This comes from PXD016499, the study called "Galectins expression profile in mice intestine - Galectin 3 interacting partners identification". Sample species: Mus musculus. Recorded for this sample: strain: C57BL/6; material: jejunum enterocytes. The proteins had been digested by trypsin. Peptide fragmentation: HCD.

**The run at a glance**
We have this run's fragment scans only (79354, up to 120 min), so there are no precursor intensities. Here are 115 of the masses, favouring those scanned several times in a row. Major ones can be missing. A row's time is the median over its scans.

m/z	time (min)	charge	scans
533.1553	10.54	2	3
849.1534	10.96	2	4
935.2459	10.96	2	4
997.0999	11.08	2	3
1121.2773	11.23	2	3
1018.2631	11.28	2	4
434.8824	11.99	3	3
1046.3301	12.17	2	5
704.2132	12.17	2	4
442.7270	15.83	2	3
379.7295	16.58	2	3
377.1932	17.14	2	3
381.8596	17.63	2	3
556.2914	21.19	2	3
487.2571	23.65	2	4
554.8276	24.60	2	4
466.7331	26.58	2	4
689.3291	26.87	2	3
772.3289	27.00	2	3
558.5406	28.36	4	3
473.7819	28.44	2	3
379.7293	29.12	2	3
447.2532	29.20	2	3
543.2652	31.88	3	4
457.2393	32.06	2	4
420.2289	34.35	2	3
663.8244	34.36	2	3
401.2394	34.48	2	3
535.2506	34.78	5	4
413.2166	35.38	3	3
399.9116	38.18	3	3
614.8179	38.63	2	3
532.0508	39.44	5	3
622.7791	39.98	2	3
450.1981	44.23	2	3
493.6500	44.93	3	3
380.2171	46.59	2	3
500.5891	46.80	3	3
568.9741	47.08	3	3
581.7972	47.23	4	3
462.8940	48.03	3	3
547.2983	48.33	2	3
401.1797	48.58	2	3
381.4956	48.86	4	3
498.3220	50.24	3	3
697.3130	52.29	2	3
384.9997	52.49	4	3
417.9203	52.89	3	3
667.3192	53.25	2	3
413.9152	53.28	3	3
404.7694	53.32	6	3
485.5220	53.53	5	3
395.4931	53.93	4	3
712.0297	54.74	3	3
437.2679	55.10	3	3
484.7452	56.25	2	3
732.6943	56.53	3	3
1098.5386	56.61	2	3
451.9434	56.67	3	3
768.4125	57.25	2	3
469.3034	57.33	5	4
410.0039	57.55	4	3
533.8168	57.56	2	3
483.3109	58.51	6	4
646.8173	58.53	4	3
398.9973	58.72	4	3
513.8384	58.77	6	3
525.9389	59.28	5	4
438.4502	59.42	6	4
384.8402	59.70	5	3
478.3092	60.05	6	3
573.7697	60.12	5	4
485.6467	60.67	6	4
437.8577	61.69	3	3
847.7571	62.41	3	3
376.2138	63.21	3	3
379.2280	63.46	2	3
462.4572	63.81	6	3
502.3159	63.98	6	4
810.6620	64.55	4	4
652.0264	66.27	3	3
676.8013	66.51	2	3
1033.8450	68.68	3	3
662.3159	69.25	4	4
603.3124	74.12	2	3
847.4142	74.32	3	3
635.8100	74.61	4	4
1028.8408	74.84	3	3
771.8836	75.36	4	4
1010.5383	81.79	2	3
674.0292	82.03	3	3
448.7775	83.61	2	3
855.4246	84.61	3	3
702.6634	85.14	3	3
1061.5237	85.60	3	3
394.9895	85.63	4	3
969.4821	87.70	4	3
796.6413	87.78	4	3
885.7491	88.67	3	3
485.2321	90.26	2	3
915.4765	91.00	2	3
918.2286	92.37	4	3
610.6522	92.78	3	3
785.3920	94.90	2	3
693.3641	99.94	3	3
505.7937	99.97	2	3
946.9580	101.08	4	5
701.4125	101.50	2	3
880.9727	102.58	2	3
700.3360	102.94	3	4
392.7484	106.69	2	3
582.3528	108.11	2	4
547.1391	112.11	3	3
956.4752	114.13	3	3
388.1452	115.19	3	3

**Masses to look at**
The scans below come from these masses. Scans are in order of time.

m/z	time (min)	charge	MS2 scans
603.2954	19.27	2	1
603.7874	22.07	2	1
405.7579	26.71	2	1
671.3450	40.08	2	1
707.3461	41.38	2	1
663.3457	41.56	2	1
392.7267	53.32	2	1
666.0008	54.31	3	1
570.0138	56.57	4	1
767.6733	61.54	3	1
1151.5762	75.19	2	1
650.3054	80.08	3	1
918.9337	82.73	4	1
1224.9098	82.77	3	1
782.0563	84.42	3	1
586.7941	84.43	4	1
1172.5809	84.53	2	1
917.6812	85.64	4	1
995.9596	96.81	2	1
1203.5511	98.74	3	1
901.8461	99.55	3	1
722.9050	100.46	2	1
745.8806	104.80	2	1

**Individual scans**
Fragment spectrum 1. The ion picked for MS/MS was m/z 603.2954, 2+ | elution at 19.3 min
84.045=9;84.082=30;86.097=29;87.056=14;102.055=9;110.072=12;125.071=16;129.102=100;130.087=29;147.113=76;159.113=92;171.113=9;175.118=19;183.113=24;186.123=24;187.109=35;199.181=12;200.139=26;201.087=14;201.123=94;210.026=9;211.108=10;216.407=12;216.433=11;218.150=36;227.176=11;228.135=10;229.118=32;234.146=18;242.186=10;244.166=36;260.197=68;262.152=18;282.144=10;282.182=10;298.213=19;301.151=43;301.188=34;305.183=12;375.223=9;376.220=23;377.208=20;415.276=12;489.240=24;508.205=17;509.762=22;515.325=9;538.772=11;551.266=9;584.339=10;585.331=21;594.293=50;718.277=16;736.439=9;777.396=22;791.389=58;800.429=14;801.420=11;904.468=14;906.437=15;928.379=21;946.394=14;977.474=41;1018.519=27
Fragment assignments: 147.113 = y1, 260.197 = y2, 375.223 = y3, 777.396 = y6, 906.437 = y7, 977.474 = y8, 489.240 = y8++, 538.772 = y9++, 229.118 = b2, 946.394 = b8, 129.102 = y1-H2O, 130.087 = y1-NH3, 242.186 = y2-H2O, 211.108 = b2-H2O, 282.144 = b3-H2O, 928.379 = b8-H2O, 102.055 = a1, 201.123 = a2, 594.293 = parent-H2O++, 84.045 = Imm-E-H2O, 84.082 = Imm-K-NH3, 86.097 = Imm-L/I, 87.056 = Imm-N
Proposed peptide: EVAENC[Carbamidomethyl]KDIK
Posterior probability: 0.99

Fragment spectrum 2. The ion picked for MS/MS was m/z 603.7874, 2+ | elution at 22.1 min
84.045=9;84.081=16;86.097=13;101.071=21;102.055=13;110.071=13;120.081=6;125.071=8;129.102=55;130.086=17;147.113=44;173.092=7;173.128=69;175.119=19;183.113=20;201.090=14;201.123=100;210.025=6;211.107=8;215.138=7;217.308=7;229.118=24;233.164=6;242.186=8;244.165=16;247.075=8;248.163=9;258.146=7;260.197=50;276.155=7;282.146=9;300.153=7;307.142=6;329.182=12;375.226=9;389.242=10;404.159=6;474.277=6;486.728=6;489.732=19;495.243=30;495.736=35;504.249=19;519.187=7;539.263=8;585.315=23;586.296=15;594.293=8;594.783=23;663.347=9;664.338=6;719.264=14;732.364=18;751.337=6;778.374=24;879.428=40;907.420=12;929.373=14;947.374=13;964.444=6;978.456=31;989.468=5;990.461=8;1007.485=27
Compared with scan 1, the neutral mass is about 0.98 Da heavier. Recurring here: scan 1's b2, y1, y2 and y3. Moved by the same mass, divided by the ion's charge: that scan's b8 to 947.374, y6 to 778.374, y7 to 907.420, y8 to 978.456, y8++ to 489.732.
Fragment assignments: 147.113 = y1, 260.197 = y2, 375.226 = y3, 663.347 = y5, 778.374 = y6, 907.420 = y7, 978.456 = y8, 489.732 = y8++, 539.263 = y9++, 229.118 = b2, 300.153 = b3, 947.374 = b8, 129.102 = y1-H2O, 130.086 = y1-NH3, 242.186 = y2-H2O, 211.107 = b2-H2O, 282.146 = b3-H2O, 929.373 = b8-H2O, 102.055 = a1, 201.123 = a2, 594.783 = parent-H2O++, 404.159 = N[Deamidated]C[Carbamidomethyl]K internal, 519.187 = N[Deamidated]C[Carbamidomethyl]KD internal, 84.045 = Imm-E-H2O, 84.081 = Imm-K-NH3, 86.097 = Imm-L/I
Proposed peptide: EVAEN[Deamidated]C[Carbamidomethyl]KDIK
Posterior probability: 0.99

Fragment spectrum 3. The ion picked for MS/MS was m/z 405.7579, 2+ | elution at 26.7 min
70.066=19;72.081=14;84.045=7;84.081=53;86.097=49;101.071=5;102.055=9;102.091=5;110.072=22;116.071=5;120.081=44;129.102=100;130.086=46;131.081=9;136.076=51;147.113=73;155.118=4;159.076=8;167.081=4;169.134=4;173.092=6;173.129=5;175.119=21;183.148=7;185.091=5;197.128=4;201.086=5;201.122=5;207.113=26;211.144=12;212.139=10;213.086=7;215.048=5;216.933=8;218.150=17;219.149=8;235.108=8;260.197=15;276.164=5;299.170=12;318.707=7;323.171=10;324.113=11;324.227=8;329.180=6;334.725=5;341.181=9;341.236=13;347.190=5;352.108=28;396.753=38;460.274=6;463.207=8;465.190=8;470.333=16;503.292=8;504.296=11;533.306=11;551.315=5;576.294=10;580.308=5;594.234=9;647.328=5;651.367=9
Fragment assignments: no assignments
Proposed peptide: no confident match

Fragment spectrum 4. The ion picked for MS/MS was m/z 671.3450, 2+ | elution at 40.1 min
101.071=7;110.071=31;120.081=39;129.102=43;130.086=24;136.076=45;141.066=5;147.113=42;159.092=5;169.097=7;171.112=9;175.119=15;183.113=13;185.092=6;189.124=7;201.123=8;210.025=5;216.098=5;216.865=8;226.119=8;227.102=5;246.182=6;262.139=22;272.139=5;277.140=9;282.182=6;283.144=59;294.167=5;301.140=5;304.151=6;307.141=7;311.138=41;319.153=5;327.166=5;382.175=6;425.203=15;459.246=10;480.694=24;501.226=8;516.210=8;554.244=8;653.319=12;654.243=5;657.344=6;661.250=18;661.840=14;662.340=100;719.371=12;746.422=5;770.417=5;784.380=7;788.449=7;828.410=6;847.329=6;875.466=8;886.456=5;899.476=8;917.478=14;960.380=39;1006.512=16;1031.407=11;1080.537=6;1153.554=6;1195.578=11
Fragment assignments: 147.113 = y1, 262.139 = y2, 425.203 = y3, 554.244 = y4, 1006.512 = y8, 788.449 = b6, 917.478 = b7, 459.246 = b7++, 1080.537 = b8, 1195.578 = b9, 129.102 = y1-H2O, 130.086 = y1-NH3, 319.153 = b2-NH3, 657.344 = b5-H2O, 770.417 = b6-H2O, 899.476 = b7-H2O, 662.340 = parent-H2O++, 227.102 = PE internal, 110.071 = Imm-H, 136.076 = Imm-Y
Proposed peptide: [Acetyl]-HRPELIEYDK
Posterior probability: 0.55
Alternatives: another sequence or form [0.45]

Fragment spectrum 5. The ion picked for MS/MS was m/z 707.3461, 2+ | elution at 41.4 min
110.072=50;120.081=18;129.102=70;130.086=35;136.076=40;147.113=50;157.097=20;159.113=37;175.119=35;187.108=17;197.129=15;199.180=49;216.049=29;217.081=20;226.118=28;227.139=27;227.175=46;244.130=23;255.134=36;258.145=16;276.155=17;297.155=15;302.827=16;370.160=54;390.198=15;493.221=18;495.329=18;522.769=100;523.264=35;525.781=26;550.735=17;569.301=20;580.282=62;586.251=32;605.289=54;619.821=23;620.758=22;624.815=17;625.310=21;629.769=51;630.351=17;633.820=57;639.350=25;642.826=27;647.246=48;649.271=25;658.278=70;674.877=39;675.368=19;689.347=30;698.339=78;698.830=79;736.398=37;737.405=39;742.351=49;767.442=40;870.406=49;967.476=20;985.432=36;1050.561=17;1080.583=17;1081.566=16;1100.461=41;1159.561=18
Fragment assignments: no assignments
Proposed peptide: no peptide assigned

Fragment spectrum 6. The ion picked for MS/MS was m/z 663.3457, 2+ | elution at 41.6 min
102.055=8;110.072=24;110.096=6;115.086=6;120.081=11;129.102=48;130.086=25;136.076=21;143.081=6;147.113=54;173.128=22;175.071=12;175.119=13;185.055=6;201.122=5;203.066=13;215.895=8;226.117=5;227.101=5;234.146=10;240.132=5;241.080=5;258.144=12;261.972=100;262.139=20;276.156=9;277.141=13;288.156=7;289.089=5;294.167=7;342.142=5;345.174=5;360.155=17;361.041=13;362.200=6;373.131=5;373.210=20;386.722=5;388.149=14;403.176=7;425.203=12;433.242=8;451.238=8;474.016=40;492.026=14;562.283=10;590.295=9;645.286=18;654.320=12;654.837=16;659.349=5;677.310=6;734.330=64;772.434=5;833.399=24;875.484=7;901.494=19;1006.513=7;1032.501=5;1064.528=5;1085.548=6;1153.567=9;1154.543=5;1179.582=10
Fragment assignments: no assignments
Proposed peptide: none found

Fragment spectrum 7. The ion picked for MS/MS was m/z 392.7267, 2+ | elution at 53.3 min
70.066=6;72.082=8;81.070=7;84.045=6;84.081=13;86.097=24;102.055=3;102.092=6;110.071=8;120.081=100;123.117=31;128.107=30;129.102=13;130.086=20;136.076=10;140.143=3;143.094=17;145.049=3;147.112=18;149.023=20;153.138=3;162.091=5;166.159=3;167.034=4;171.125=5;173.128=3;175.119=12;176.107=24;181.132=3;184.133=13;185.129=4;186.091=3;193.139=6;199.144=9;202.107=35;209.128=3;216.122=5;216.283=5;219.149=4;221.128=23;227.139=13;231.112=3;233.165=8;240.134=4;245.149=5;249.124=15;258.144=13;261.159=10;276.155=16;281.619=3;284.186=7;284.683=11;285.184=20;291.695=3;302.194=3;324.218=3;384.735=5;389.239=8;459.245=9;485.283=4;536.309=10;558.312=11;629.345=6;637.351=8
Fragment assignments: no assignments
Proposed peptide: no confident match

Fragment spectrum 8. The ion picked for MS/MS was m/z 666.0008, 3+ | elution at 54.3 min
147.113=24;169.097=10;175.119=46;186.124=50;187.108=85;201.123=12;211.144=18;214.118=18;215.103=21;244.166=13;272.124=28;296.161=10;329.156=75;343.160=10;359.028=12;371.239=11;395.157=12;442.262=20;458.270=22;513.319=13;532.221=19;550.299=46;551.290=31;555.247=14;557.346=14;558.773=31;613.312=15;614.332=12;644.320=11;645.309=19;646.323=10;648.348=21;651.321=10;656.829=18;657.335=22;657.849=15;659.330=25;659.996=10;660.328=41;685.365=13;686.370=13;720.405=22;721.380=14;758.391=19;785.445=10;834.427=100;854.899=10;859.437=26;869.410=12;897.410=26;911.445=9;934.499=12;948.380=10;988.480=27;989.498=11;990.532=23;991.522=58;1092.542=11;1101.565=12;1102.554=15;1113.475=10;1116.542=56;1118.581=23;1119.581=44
Fragment assignments: 175.119 = y1, 614.332 = y4, 442.262 = y6++, 550.299 = y8++, 721.380 = y11++, 834.427 = y13++, 329.156 = b3, 555.247 = b5, 897.410 = b8, 1113.475 = b10, 854.899 = b14++, 911.445 = b15++, 651.321 = b6-NH3, 869.410 = a8, 659.996 = parent-H2O+++, 660.328 = parent-NH3+++, 343.160 = LND internal
Proposed peptide: RGDPELNDTDRIYYLR
Posterior probability: 0.90

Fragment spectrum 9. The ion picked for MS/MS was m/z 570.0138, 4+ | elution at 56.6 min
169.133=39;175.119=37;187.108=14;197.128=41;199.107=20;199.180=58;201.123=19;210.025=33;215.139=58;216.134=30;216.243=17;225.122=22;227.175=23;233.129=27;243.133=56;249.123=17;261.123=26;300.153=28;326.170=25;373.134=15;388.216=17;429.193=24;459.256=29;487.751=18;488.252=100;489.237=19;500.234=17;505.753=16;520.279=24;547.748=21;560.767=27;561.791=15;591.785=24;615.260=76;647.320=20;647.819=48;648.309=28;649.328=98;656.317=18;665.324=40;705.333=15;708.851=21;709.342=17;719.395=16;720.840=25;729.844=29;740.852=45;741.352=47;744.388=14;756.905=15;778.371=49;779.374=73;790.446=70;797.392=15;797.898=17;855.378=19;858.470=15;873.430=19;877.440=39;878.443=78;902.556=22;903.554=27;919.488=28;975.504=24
Fragment assignments: no assignments
Proposed peptide: unassigned

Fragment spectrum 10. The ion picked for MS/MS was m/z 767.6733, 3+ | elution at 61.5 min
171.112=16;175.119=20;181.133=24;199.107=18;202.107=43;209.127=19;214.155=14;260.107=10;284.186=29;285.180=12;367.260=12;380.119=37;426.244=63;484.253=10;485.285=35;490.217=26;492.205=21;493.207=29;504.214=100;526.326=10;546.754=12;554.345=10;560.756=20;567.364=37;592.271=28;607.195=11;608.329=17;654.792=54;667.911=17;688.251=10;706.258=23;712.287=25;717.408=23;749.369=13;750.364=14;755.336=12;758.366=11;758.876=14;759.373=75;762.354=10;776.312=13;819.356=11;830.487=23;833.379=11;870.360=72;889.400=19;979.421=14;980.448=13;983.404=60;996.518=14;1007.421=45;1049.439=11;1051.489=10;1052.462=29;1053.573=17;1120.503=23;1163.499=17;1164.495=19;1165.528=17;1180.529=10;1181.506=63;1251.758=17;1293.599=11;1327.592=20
Fragment assignments: no assignments
Proposed peptide: none found

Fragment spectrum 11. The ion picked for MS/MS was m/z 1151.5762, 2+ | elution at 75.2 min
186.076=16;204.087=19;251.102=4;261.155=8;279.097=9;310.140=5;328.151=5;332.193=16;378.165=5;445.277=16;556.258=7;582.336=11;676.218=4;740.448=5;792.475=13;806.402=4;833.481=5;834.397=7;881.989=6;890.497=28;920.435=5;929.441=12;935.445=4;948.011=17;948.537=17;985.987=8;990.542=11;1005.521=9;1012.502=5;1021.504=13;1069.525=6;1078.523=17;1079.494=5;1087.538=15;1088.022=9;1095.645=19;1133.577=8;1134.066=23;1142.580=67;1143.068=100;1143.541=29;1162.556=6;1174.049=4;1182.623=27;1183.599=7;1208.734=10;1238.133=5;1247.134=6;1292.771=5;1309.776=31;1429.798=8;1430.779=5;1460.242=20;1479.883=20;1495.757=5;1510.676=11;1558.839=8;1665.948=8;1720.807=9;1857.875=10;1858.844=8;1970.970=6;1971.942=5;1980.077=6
Fragment assignments: 261.155 = y2, 332.193 = y3, 445.277 = y4, 582.336 = y5, 792.475 = y7, 1095.645 = y9, 1208.734 = y10, 1309.776 = y11, 1479.883 = y13, 740.448 = y13++, 1665.948 = y15, 833.481 = y15++, 890.497 = y16++, 948.011 = y17++, 1005.521 = y18++, 1510.676 = b13, 1720.807 = b15, 1857.875 = b16, 929.441 = b16++, 1970.970 = b17, 985.987 = b17++, 1021.504 = b18++, 1078.523 = b19++, 881.989 = y16-NH3++, 676.218 = b6-H2O, 920.435 = b16-H2O++, 1012.502 = b18-H2O++, 1069.525 = b19-H2O++, 1142.580 = parent-H2O++, 1143.068 = parent-NH3++, 251.102 = YD-CO internal, 279.097 = YD internal
Proposed peptide: EYDDNGEGITIFRPLHLANK
Posterior probability: 0.99

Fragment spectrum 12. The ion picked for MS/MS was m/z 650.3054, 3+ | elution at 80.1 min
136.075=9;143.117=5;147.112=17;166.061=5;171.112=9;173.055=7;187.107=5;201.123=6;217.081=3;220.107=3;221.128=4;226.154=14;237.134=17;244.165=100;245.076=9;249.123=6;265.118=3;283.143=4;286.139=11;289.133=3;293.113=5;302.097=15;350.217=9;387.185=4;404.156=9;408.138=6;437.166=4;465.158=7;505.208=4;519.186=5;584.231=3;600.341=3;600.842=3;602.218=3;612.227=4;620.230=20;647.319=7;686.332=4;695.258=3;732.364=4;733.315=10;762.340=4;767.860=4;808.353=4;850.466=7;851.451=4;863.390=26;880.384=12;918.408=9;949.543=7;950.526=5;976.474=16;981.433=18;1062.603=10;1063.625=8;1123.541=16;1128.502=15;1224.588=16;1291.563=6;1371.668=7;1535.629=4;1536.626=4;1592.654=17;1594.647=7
Fragment assignments: 147.112 = y1, 244.165 = y2, 647.319 = y5, 762.340 = y6, 863.390 = y7, 976.474 = y8, 1123.541 = y9, 1224.588 = y10, 1371.668 = y11, 686.332 = y11++, 767.860 = y12++, 918.408 = y15++, 171.112 = b2, 286.139 = b3, 226.154 = y2-H2O, 808.353 = b7-H2O, 143.117 = a2, 173.055 = GD internal, 217.081 = TD internal, 221.128 = FT-CO internal, 245.076 = DE internal, 249.123 = FT internal, 265.118 = EY-CO internal, 289.133 = C[Carbamidomethyl]K internal, 293.113 = EY internal, 302.097 = GDE internal, 404.156 = DC[Carbamidomethyl]K internal, 408.138 = DEY internal, 465.158 = GDEY internal, 505.208 = TDC[Carbamidomethyl]K internal, 519.186 = DC[Carbamidomethyl]KD internal, 136.075 = Imm-Y
Proposed peptide: IGDEYFTFITDC[Carbamidomethyl]KDPK
Posterior probability: 0.99

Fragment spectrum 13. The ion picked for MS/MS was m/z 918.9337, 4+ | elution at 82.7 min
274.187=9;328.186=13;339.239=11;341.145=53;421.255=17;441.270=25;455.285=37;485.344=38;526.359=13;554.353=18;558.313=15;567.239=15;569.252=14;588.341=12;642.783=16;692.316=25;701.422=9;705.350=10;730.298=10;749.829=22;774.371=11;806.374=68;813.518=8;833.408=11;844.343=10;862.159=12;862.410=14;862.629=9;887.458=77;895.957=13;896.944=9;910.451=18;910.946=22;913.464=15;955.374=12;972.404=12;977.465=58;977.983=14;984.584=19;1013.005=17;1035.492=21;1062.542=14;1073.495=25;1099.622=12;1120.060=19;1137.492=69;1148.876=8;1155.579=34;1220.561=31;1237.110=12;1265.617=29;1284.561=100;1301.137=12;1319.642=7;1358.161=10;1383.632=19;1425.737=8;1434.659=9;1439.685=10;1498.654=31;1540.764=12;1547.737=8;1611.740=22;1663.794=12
Fragment assignments: 485.344 = y4, 813.518 = y7, 984.584 = y9, 1099.622 = y10, 1425.737 = y12, 1540.764 = y13, 895.957 = y15++, 1013.005 = y17++, 1062.542 = y18++, 1120.060 = y19++, 1155.579 = y20++, 1237.110 = y21++, 1265.617 = y22++, 1301.137 = y23++, 1358.161 = y24++, 1439.685 = y25++, 1035.492 = y27+++, 1073.495 = y28+++, 1148.876 = y30+++, 569.252 = b5, 455.285 = y8-H2O++, 339.239 = PLK internal, 341.145 = PEN internal, 567.239 = PENPE internal
Proposed peptide: VEPENPEYNAGYADVAYHLDYYDGNSLQPLKK
Posterior probability: 0.99
Likely interfering peptide: LILDVFC[Carbamidomethyl]GSQM[Oxidation]HFVR [z=2] - 274.187 = y2, 421.255 = y3, 554.353 = b5, 558.313 = y4, 701.422 = b6, 705.350 = y5, 833.408 = y6, 977.465 = y8, 1137.492 = y9, 1284.561 = y10, 1383.632 = y11, 1498.654 = y12, 1611.740 = y13, 1663.794 = b14

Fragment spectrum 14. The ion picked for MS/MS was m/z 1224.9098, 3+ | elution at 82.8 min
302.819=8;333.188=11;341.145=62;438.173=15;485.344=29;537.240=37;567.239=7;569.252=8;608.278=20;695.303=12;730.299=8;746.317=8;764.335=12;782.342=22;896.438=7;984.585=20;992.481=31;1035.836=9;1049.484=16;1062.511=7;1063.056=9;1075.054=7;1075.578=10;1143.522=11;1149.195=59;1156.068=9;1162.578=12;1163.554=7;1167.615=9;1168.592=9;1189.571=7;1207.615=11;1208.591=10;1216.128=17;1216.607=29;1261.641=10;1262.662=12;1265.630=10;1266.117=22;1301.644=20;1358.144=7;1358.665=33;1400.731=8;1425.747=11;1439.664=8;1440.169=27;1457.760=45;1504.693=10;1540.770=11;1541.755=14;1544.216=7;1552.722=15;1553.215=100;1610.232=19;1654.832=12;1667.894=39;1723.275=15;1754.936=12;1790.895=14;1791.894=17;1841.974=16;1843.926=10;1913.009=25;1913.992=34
Same neutral mass as scan 13, in a different charge state and at about the same time. Recurring here: that scan's b5, y4, y9, y12, y13, y22++, y24++ and y25++.
Fragment assignments: 485.344 = y4, 984.585 = y9, 1262.662 = y11, 1425.747 = y12, 1540.770 = y13, 1790.895 = y15, 1265.630 = y22++, 1358.144 = y24++, 1439.664 = y25++, 1552.722 = y27++, 569.252 = b5, 1544.216 = y27-NH3++, 1791.894 = y15 M+1
Proposed peptide: VEPENPEYNAGYADVAYHLDYYDGNSLQPLKK
Posterior probability: 0.90

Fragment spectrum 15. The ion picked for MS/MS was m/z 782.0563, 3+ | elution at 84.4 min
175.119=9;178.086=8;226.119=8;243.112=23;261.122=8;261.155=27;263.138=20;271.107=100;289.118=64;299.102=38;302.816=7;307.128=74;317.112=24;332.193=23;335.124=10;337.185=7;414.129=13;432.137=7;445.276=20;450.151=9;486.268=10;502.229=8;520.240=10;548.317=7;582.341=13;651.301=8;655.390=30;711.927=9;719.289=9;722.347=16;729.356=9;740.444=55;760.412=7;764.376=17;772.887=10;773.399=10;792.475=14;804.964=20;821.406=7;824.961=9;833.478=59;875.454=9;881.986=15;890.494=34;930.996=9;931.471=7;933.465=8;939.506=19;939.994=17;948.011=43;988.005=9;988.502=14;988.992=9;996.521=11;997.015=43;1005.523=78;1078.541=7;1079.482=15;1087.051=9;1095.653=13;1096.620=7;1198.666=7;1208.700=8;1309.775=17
Relative to scan 11, this peptide measures about 42.01 Da heavier. Shared peaks include scan 11's y7, y9, y11, y13++, y15++, y16++, y17++ and y18++.
Fragment assignments: 261.155 = y2, 332.193 = y3, 445.276 = y4, 582.341 = y5, 792.475 = y7, 1095.653 = y9, 548.317 = y9++, 1309.775 = y11, 655.390 = y11++, 711.927 = y12++, 740.444 = y13++, 804.964 = y14++, 833.478 = y15++, 890.494 = y16++, 948.011 = y17++, 1005.523 = y18++, 1087.051 = y19++, 335.124 = b2, 450.151 = b3, 824.961 = y15-NH3++, 881.986 = y16-NH3++, 939.506 = y17-NH3++, 996.521 = y18-H2O++, 997.015 = y18-NH3++, 1078.541 = y19-NH3++, 317.112 = b2-H2O, 432.137 = b3-H2O, 307.128 = a2
Proposed peptide: [Acetyl]-EYDDNGEGITIFRPLHLANK
Posterior probability: 0.80
Alternatives: another sequence or form [0.20]

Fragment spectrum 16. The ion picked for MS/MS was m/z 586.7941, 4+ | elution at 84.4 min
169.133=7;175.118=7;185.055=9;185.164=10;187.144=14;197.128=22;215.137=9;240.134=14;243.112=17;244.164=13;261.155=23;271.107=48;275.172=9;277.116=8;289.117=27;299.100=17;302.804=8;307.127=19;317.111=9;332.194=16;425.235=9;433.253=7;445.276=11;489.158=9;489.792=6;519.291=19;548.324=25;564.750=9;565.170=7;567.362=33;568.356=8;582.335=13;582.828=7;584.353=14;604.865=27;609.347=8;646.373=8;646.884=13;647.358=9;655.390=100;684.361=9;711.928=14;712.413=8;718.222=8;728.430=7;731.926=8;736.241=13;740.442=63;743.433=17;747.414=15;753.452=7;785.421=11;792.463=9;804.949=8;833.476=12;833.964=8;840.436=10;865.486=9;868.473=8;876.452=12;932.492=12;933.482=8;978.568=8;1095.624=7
Against scan 11, the neutral mass is about 42.01 Da heavier. Shared peaks include that scan's y2, y3, y4, y5, y7, y13++ and y15++.
Fragment assignments: 261.155 = y2, 332.194 = y3, 445.276 = y4, 582.335 = y5, 792.463 = y7, 548.324 = y9++, 604.865 = y10++, 655.390 = y11++, 711.928 = y12++, 740.442 = y13++, 833.476 = y15++, 565.170 = b4, 736.241 = b6, 646.884 = y11-NH3++, 731.926 = y13-NH3++, 317.111 = b2-H2O, 718.222 = b6-H2O, 307.127 = a2, 187.144 = IT-CO internal, 197.128 = IT-H2O internal, 215.137 = IT internal
Proposed peptide: [Acetyl]-EYDDNGEGITIFRPLHLANK
Posterior probability: 0.85
Alternatives: another sequence or form [0.15]

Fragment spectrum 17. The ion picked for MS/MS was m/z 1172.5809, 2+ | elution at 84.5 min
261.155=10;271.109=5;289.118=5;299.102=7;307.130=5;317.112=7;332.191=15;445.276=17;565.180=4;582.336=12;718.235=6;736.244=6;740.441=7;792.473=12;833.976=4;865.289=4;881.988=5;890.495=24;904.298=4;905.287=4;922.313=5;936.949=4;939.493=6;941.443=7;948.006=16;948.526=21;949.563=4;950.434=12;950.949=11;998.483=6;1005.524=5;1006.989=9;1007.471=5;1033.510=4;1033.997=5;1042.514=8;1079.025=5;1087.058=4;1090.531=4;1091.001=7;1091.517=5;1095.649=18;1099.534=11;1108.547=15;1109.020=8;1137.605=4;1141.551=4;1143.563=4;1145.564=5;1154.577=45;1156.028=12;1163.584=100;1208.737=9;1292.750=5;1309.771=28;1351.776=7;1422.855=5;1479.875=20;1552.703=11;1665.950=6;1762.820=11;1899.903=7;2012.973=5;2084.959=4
The same neutral mass as scan 16, at another charge and at about the same time. Recurring here: scan 16's b4, b6, y2, y3, y4, y5, y7 and y13++.
Fragment assignments: 261.155 = y2, 332.191 = y3, 445.276 = y4, 582.336 = y5, 792.473 = y7, 1095.649 = y9, 1208.737 = y10, 1309.771 = y11, 1422.855 = y12, 1479.875 = y13, 740.441 = y13++, 1665.950 = y15, 890.495 = y16++, 948.006 = y17++, 1005.524 = y18++, 1087.058 = y19++, 565.180 = b4, 736.244 = b6, 865.289 = b7, 922.313 = b8, 1552.703 = b13, 1762.820 = b15, 1899.903 = b16, 950.434 = b16++, 2012.973 = b17, 1006.989 = b17++, 1042.514 = b18++, 1099.534 = b19++, 1292.750 = y11-NH3, 881.988 = y16-NH3++, 939.493 = y17-NH3++, 317.112 = b2-H2O, 718.235 = b6-H2O, 904.298 = b8-H2O, 905.287 = b8-NH3, 941.443 = b16-H2O++, 998.483 = b17-NH3++, 1033.510 = b18-H2O++, 1033.997 = b18-NH3++, 1090.531 = b19-H2O++, 1091.001 = b19-NH3++, 307.130 = a2, 1163.584 = parent-H2O++
Proposed peptide: [Acetyl]-EYDDNGEGITIFRPLHLANK
Posterior probability: 0.85
Alternatives: another sequence or form [0.15]

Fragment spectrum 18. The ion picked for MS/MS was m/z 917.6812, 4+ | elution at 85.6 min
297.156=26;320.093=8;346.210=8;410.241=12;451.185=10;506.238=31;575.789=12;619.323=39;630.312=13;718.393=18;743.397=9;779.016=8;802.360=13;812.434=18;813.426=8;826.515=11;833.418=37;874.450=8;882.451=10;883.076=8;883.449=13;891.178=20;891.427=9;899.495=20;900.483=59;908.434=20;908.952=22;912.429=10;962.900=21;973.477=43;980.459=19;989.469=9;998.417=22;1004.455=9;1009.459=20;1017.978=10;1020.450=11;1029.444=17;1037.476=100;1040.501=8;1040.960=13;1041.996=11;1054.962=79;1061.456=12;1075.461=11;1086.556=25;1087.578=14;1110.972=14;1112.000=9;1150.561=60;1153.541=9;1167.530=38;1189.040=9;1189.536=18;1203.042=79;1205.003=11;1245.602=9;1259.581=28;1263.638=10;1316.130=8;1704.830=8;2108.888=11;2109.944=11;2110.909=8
Fragment assignments: 346.210 = y3, 506.238 = y4, 619.323 = y5, 718.393 = y6, 833.418 = y7, 980.459 = y8, 1037.476 = y9, 1150.561 = y10, 575.789 = y10++, 1263.638 = y11, 1029.444 = b9, 998.417 = b17++, 2108.888 = b18, 1054.962 = b18++, 1167.530 = b20++, 1203.042 = b21++, 802.360 = b21+++, 1259.581 = b22++, 1316.130 = b23++, 973.477 = y9-CH4SO, 1020.450 = y9-NH3, 1086.556 = y10-CH4SO, 908.434 = y16-NH3++, 297.156 = PQA internal, 320.093 = GM[Oxidation]D internal, 410.241 = IPQA internal
Proposed peptide: AIVDC[Carbamidomethyl]GFEHPSEVQHEC[Carbamidomethyl]IPQAILGM[Oxidation]DVLC[Carbamidomethyl]QAK
Posterior probability: 0.90

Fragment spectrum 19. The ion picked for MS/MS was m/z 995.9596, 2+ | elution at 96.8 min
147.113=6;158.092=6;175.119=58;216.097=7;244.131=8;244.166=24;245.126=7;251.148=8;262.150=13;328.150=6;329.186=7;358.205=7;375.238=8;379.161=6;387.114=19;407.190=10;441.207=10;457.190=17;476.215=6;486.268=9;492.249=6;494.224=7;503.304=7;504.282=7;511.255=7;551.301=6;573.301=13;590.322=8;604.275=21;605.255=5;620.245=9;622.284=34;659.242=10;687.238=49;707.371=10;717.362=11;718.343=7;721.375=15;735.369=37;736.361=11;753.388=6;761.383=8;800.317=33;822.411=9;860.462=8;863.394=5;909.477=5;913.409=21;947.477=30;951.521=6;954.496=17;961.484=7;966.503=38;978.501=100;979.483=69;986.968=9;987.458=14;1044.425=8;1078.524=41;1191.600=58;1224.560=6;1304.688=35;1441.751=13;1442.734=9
Fragment assignments: 147.113 = y1, 244.166 = y2, 863.394 = y7, 328.150 = b3, 457.190 = b4
Proposed peptide: [Acetyl]-IGDEYFTFITDC[Carbamidomethyl]KDPK
Posterior probability: 0.35
Alternatives: another sequence or form [0.65]

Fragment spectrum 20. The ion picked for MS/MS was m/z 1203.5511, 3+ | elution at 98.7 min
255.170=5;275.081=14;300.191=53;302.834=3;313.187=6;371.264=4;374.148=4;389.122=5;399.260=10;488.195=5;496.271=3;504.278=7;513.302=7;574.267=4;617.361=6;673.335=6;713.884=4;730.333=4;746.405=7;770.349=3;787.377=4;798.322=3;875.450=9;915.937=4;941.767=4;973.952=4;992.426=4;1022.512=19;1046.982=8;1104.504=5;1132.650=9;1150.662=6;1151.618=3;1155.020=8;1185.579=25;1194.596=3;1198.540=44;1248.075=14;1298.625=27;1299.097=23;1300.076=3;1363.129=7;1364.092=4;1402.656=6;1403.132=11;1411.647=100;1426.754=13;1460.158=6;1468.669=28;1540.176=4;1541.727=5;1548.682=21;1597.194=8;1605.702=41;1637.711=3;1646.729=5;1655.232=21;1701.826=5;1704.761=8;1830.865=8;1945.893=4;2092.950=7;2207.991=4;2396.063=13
Fragment assignments: 504.278 = y4, 617.361 = y5, 746.405 = y6, 875.450 = y7, 1022.512 = y8, 1185.579 = y9, 1426.754 = y11, 713.884 = y11++, 1701.826 = y13, 1830.865 = y14, 915.937 = y14++, 1945.893 = y15, 2092.950 = y16, 1046.982 = y16++, 2207.991 = y17, 1104.504 = y17++, 1155.020 = y18++, 2396.063 = y19, 1198.540 = y19++, 1248.075 = y20++, 1363.129 = y22++, 1411.647 = y23++, 1468.669 = y24++, 1548.682 = y25++, 1605.702 = y26++, 1655.232 = y27++, 1704.761 = y28++, 300.191 = b3, 399.260 = b4, 513.302 = b5, 673.335 = b6, 787.377 = b7, 1402.656 = y23-H2O++, 1403.132 = y23-NH3++, 1460.158 = y24-NH3++, 1540.176 = y25-NH3++, 1597.194 = y26-NH3++, 496.271 = b5-NH3, 770.349 = b7-NH3, 1646.729 = b15-NH3, 371.264 = a4, 275.081 = NC[Carbamidomethyl] internal, 313.187 = VVN internal, 374.148 = VNC[Carbamidomethyl] internal, 389.122 = NC[Carbamidomethyl]N internal, 488.195 = VNC[Carbamidomethyl]N internal
Proposed peptide: TVVVNC[Carbamidomethyl]NPETVSTDFDEC[Carbamidomethyl]DKLYFEELSLER
Posterior probability: 0.99

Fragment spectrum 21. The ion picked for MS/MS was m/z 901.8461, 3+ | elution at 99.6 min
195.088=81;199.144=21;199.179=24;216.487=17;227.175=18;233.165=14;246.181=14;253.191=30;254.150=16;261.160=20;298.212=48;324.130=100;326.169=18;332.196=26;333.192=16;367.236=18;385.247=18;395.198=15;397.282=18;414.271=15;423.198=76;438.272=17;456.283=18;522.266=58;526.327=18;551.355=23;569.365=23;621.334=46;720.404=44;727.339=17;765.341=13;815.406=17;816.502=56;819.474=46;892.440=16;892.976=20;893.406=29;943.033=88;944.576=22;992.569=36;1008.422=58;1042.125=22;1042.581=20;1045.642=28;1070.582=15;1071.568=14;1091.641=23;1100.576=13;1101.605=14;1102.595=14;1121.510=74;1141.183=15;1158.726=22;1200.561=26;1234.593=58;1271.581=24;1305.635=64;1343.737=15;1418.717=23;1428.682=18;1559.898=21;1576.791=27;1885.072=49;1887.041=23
Fragment assignments: 246.181 = y2, 816.502 = y7, 1045.642 = y9, 1158.726 = y10, 1559.898 = y13, 1885.072 = y16, 943.033 = y16++, 992.569 = y17++, 1091.641 = y19++, 1141.183 = y20++, 195.088 = b2, 324.130 = b3, 423.198 = b4, 522.266 = b5, 621.334 = b6, 720.404 = b7, 819.474 = b8, 199.144 = VV internal, 298.212 = VVV internal, 326.169 = VPE internal, 397.282 = VVVV internal, 727.339 = PEVSWQ internal
Proposed peptide: GHEVVVVVPEVSWQLTKPLNFVVK
Posterior probability: 0.99
Likely interfering peptide: ILGTLALIDQSETDWK [z=2] - 227.175 = b2, 333.192 = y2, 385.247 = b4, 569.365 = b6, 765.341 = y6, 893.406 = y7, 1008.422 = y8, 1121.510 = y9, 1234.593 = y10, 1305.635 = y11, 1418.717 = y12, 1576.791 = y14

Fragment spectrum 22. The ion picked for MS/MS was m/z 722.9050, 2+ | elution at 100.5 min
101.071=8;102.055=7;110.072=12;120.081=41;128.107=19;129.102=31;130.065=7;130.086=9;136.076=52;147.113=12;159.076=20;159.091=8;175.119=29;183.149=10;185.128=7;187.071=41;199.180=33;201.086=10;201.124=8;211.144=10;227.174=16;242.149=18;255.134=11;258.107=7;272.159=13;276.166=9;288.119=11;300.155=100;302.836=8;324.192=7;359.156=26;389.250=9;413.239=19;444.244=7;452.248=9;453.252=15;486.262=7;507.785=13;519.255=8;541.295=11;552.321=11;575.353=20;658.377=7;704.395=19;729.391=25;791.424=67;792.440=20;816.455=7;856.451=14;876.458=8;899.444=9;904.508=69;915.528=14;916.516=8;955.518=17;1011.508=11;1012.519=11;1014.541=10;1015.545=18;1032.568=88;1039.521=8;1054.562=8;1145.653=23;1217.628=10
Fragment assignments: 175.119 = y1, 276.166 = y2, 389.250 = y3, 575.353 = y5, 704.395 = y6, 791.424 = y7, 904.508 = y8, 1032.568 = y9, 1145.653 = y10, 187.071 = b2, 300.155 = b3, 413.239 = b4, 541.295 = b5, 444.244 = y8-NH3++, 1015.545 = y9-NH3, 507.785 = y9-H2O++, 1039.521 = b10-NH3, 159.076 = a2, 272.159 = a3, 185.128 = AL internal, 199.180 = LI-CO internal, 201.124 = LS internal, 227.174 = LI internal, 242.149 = IQ internal, 101.071 = Imm-Q, 102.055 = Imm-E
Proposed peptide: DALIQLSESVLTR
Posterior probability: 0.99

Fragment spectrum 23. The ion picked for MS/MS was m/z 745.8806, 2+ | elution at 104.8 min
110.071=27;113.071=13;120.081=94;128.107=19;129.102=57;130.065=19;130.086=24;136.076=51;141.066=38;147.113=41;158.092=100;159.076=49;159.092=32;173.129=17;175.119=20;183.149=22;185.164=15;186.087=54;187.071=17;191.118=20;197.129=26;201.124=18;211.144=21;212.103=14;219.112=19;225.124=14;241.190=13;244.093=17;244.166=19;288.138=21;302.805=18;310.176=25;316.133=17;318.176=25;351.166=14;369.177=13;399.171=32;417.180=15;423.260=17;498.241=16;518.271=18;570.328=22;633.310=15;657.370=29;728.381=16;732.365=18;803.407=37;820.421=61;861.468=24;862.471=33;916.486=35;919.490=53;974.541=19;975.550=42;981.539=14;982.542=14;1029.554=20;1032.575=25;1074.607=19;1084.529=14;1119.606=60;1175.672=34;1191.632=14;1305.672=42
Fragment assignments: 147.113 = y1, 310.176 = y2, 423.260 = y3, 570.328 = y4, 820.421 = y6, 919.490 = y7, 1032.575 = y8, 1119.606 = y9, 1305.672 = y11, 186.087 = b2, 129.102 = y1-H2O, 130.086 = y1-NH3, 158.092 = a2, 141.066 = AS-H2O internal, 159.076 = AS internal, 173.129 = SL-CO internal, 187.071 = AN[Deamidated] internal, 201.124 = SL internal, 120.081 = Imm-F, 136.076 = Imm-Y
Proposed peptide: NAN[Deamidated]ASLVYSFLYK
Posterior probability: 0.90

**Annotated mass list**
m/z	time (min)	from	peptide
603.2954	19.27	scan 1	EVAENC[Carbamidomethyl]KDIK
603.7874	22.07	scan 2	EVAEN[Deamidated]C[Carbamidomethyl]KDIK
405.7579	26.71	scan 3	unknown
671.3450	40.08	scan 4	[Acetyl]-HRPELIEYDK (uncertain)
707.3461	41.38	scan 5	unknown
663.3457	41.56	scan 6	unknown
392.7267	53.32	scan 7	unknown
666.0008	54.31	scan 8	RGDPELNDTDRIYYLR
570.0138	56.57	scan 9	unknown
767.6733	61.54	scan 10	unknown
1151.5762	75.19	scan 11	EYDDNGEGITIFRPLHLANK
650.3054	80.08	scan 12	IGDEYFTFITDC[Carbamidomethyl]KDPK
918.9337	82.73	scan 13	VEPENPEYNAGYADVAYHLDYYDGNSLQPLKK
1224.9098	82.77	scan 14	VEPENPEYNAGYADVAYHLDYYDGNSLQPLKK
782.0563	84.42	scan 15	[Acetyl]-EYDDNGEGITIFRPLHLANK (uncertain)
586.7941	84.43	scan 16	[Acetyl]-EYDDNGEGITIFRPLHLANK
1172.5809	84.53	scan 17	[Acetyl]-EYDDNGEGITIFRPLHLANK
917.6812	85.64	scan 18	AIVDC[Carbamidomethyl]GFEHPSEVQHEC[Carbamidomethyl]IPQAILGM[Oxidation]DVLC[Carbamidomethyl]QAK
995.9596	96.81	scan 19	[Acetyl]-IGDEYFTFITDC[Carbamidomethyl]KDPK (only a guess)
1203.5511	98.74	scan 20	TVVVNC[Carbamidomethyl]NPETVSTDFDEC[Carbamidomethyl]DKLYFEELSLER
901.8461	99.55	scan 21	GHEVVVVVPEVSWQLTKPLNFVVK
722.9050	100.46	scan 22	DALIQLSESVLTR
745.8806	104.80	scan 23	NAN[Deamidated]ASLVYSFLYK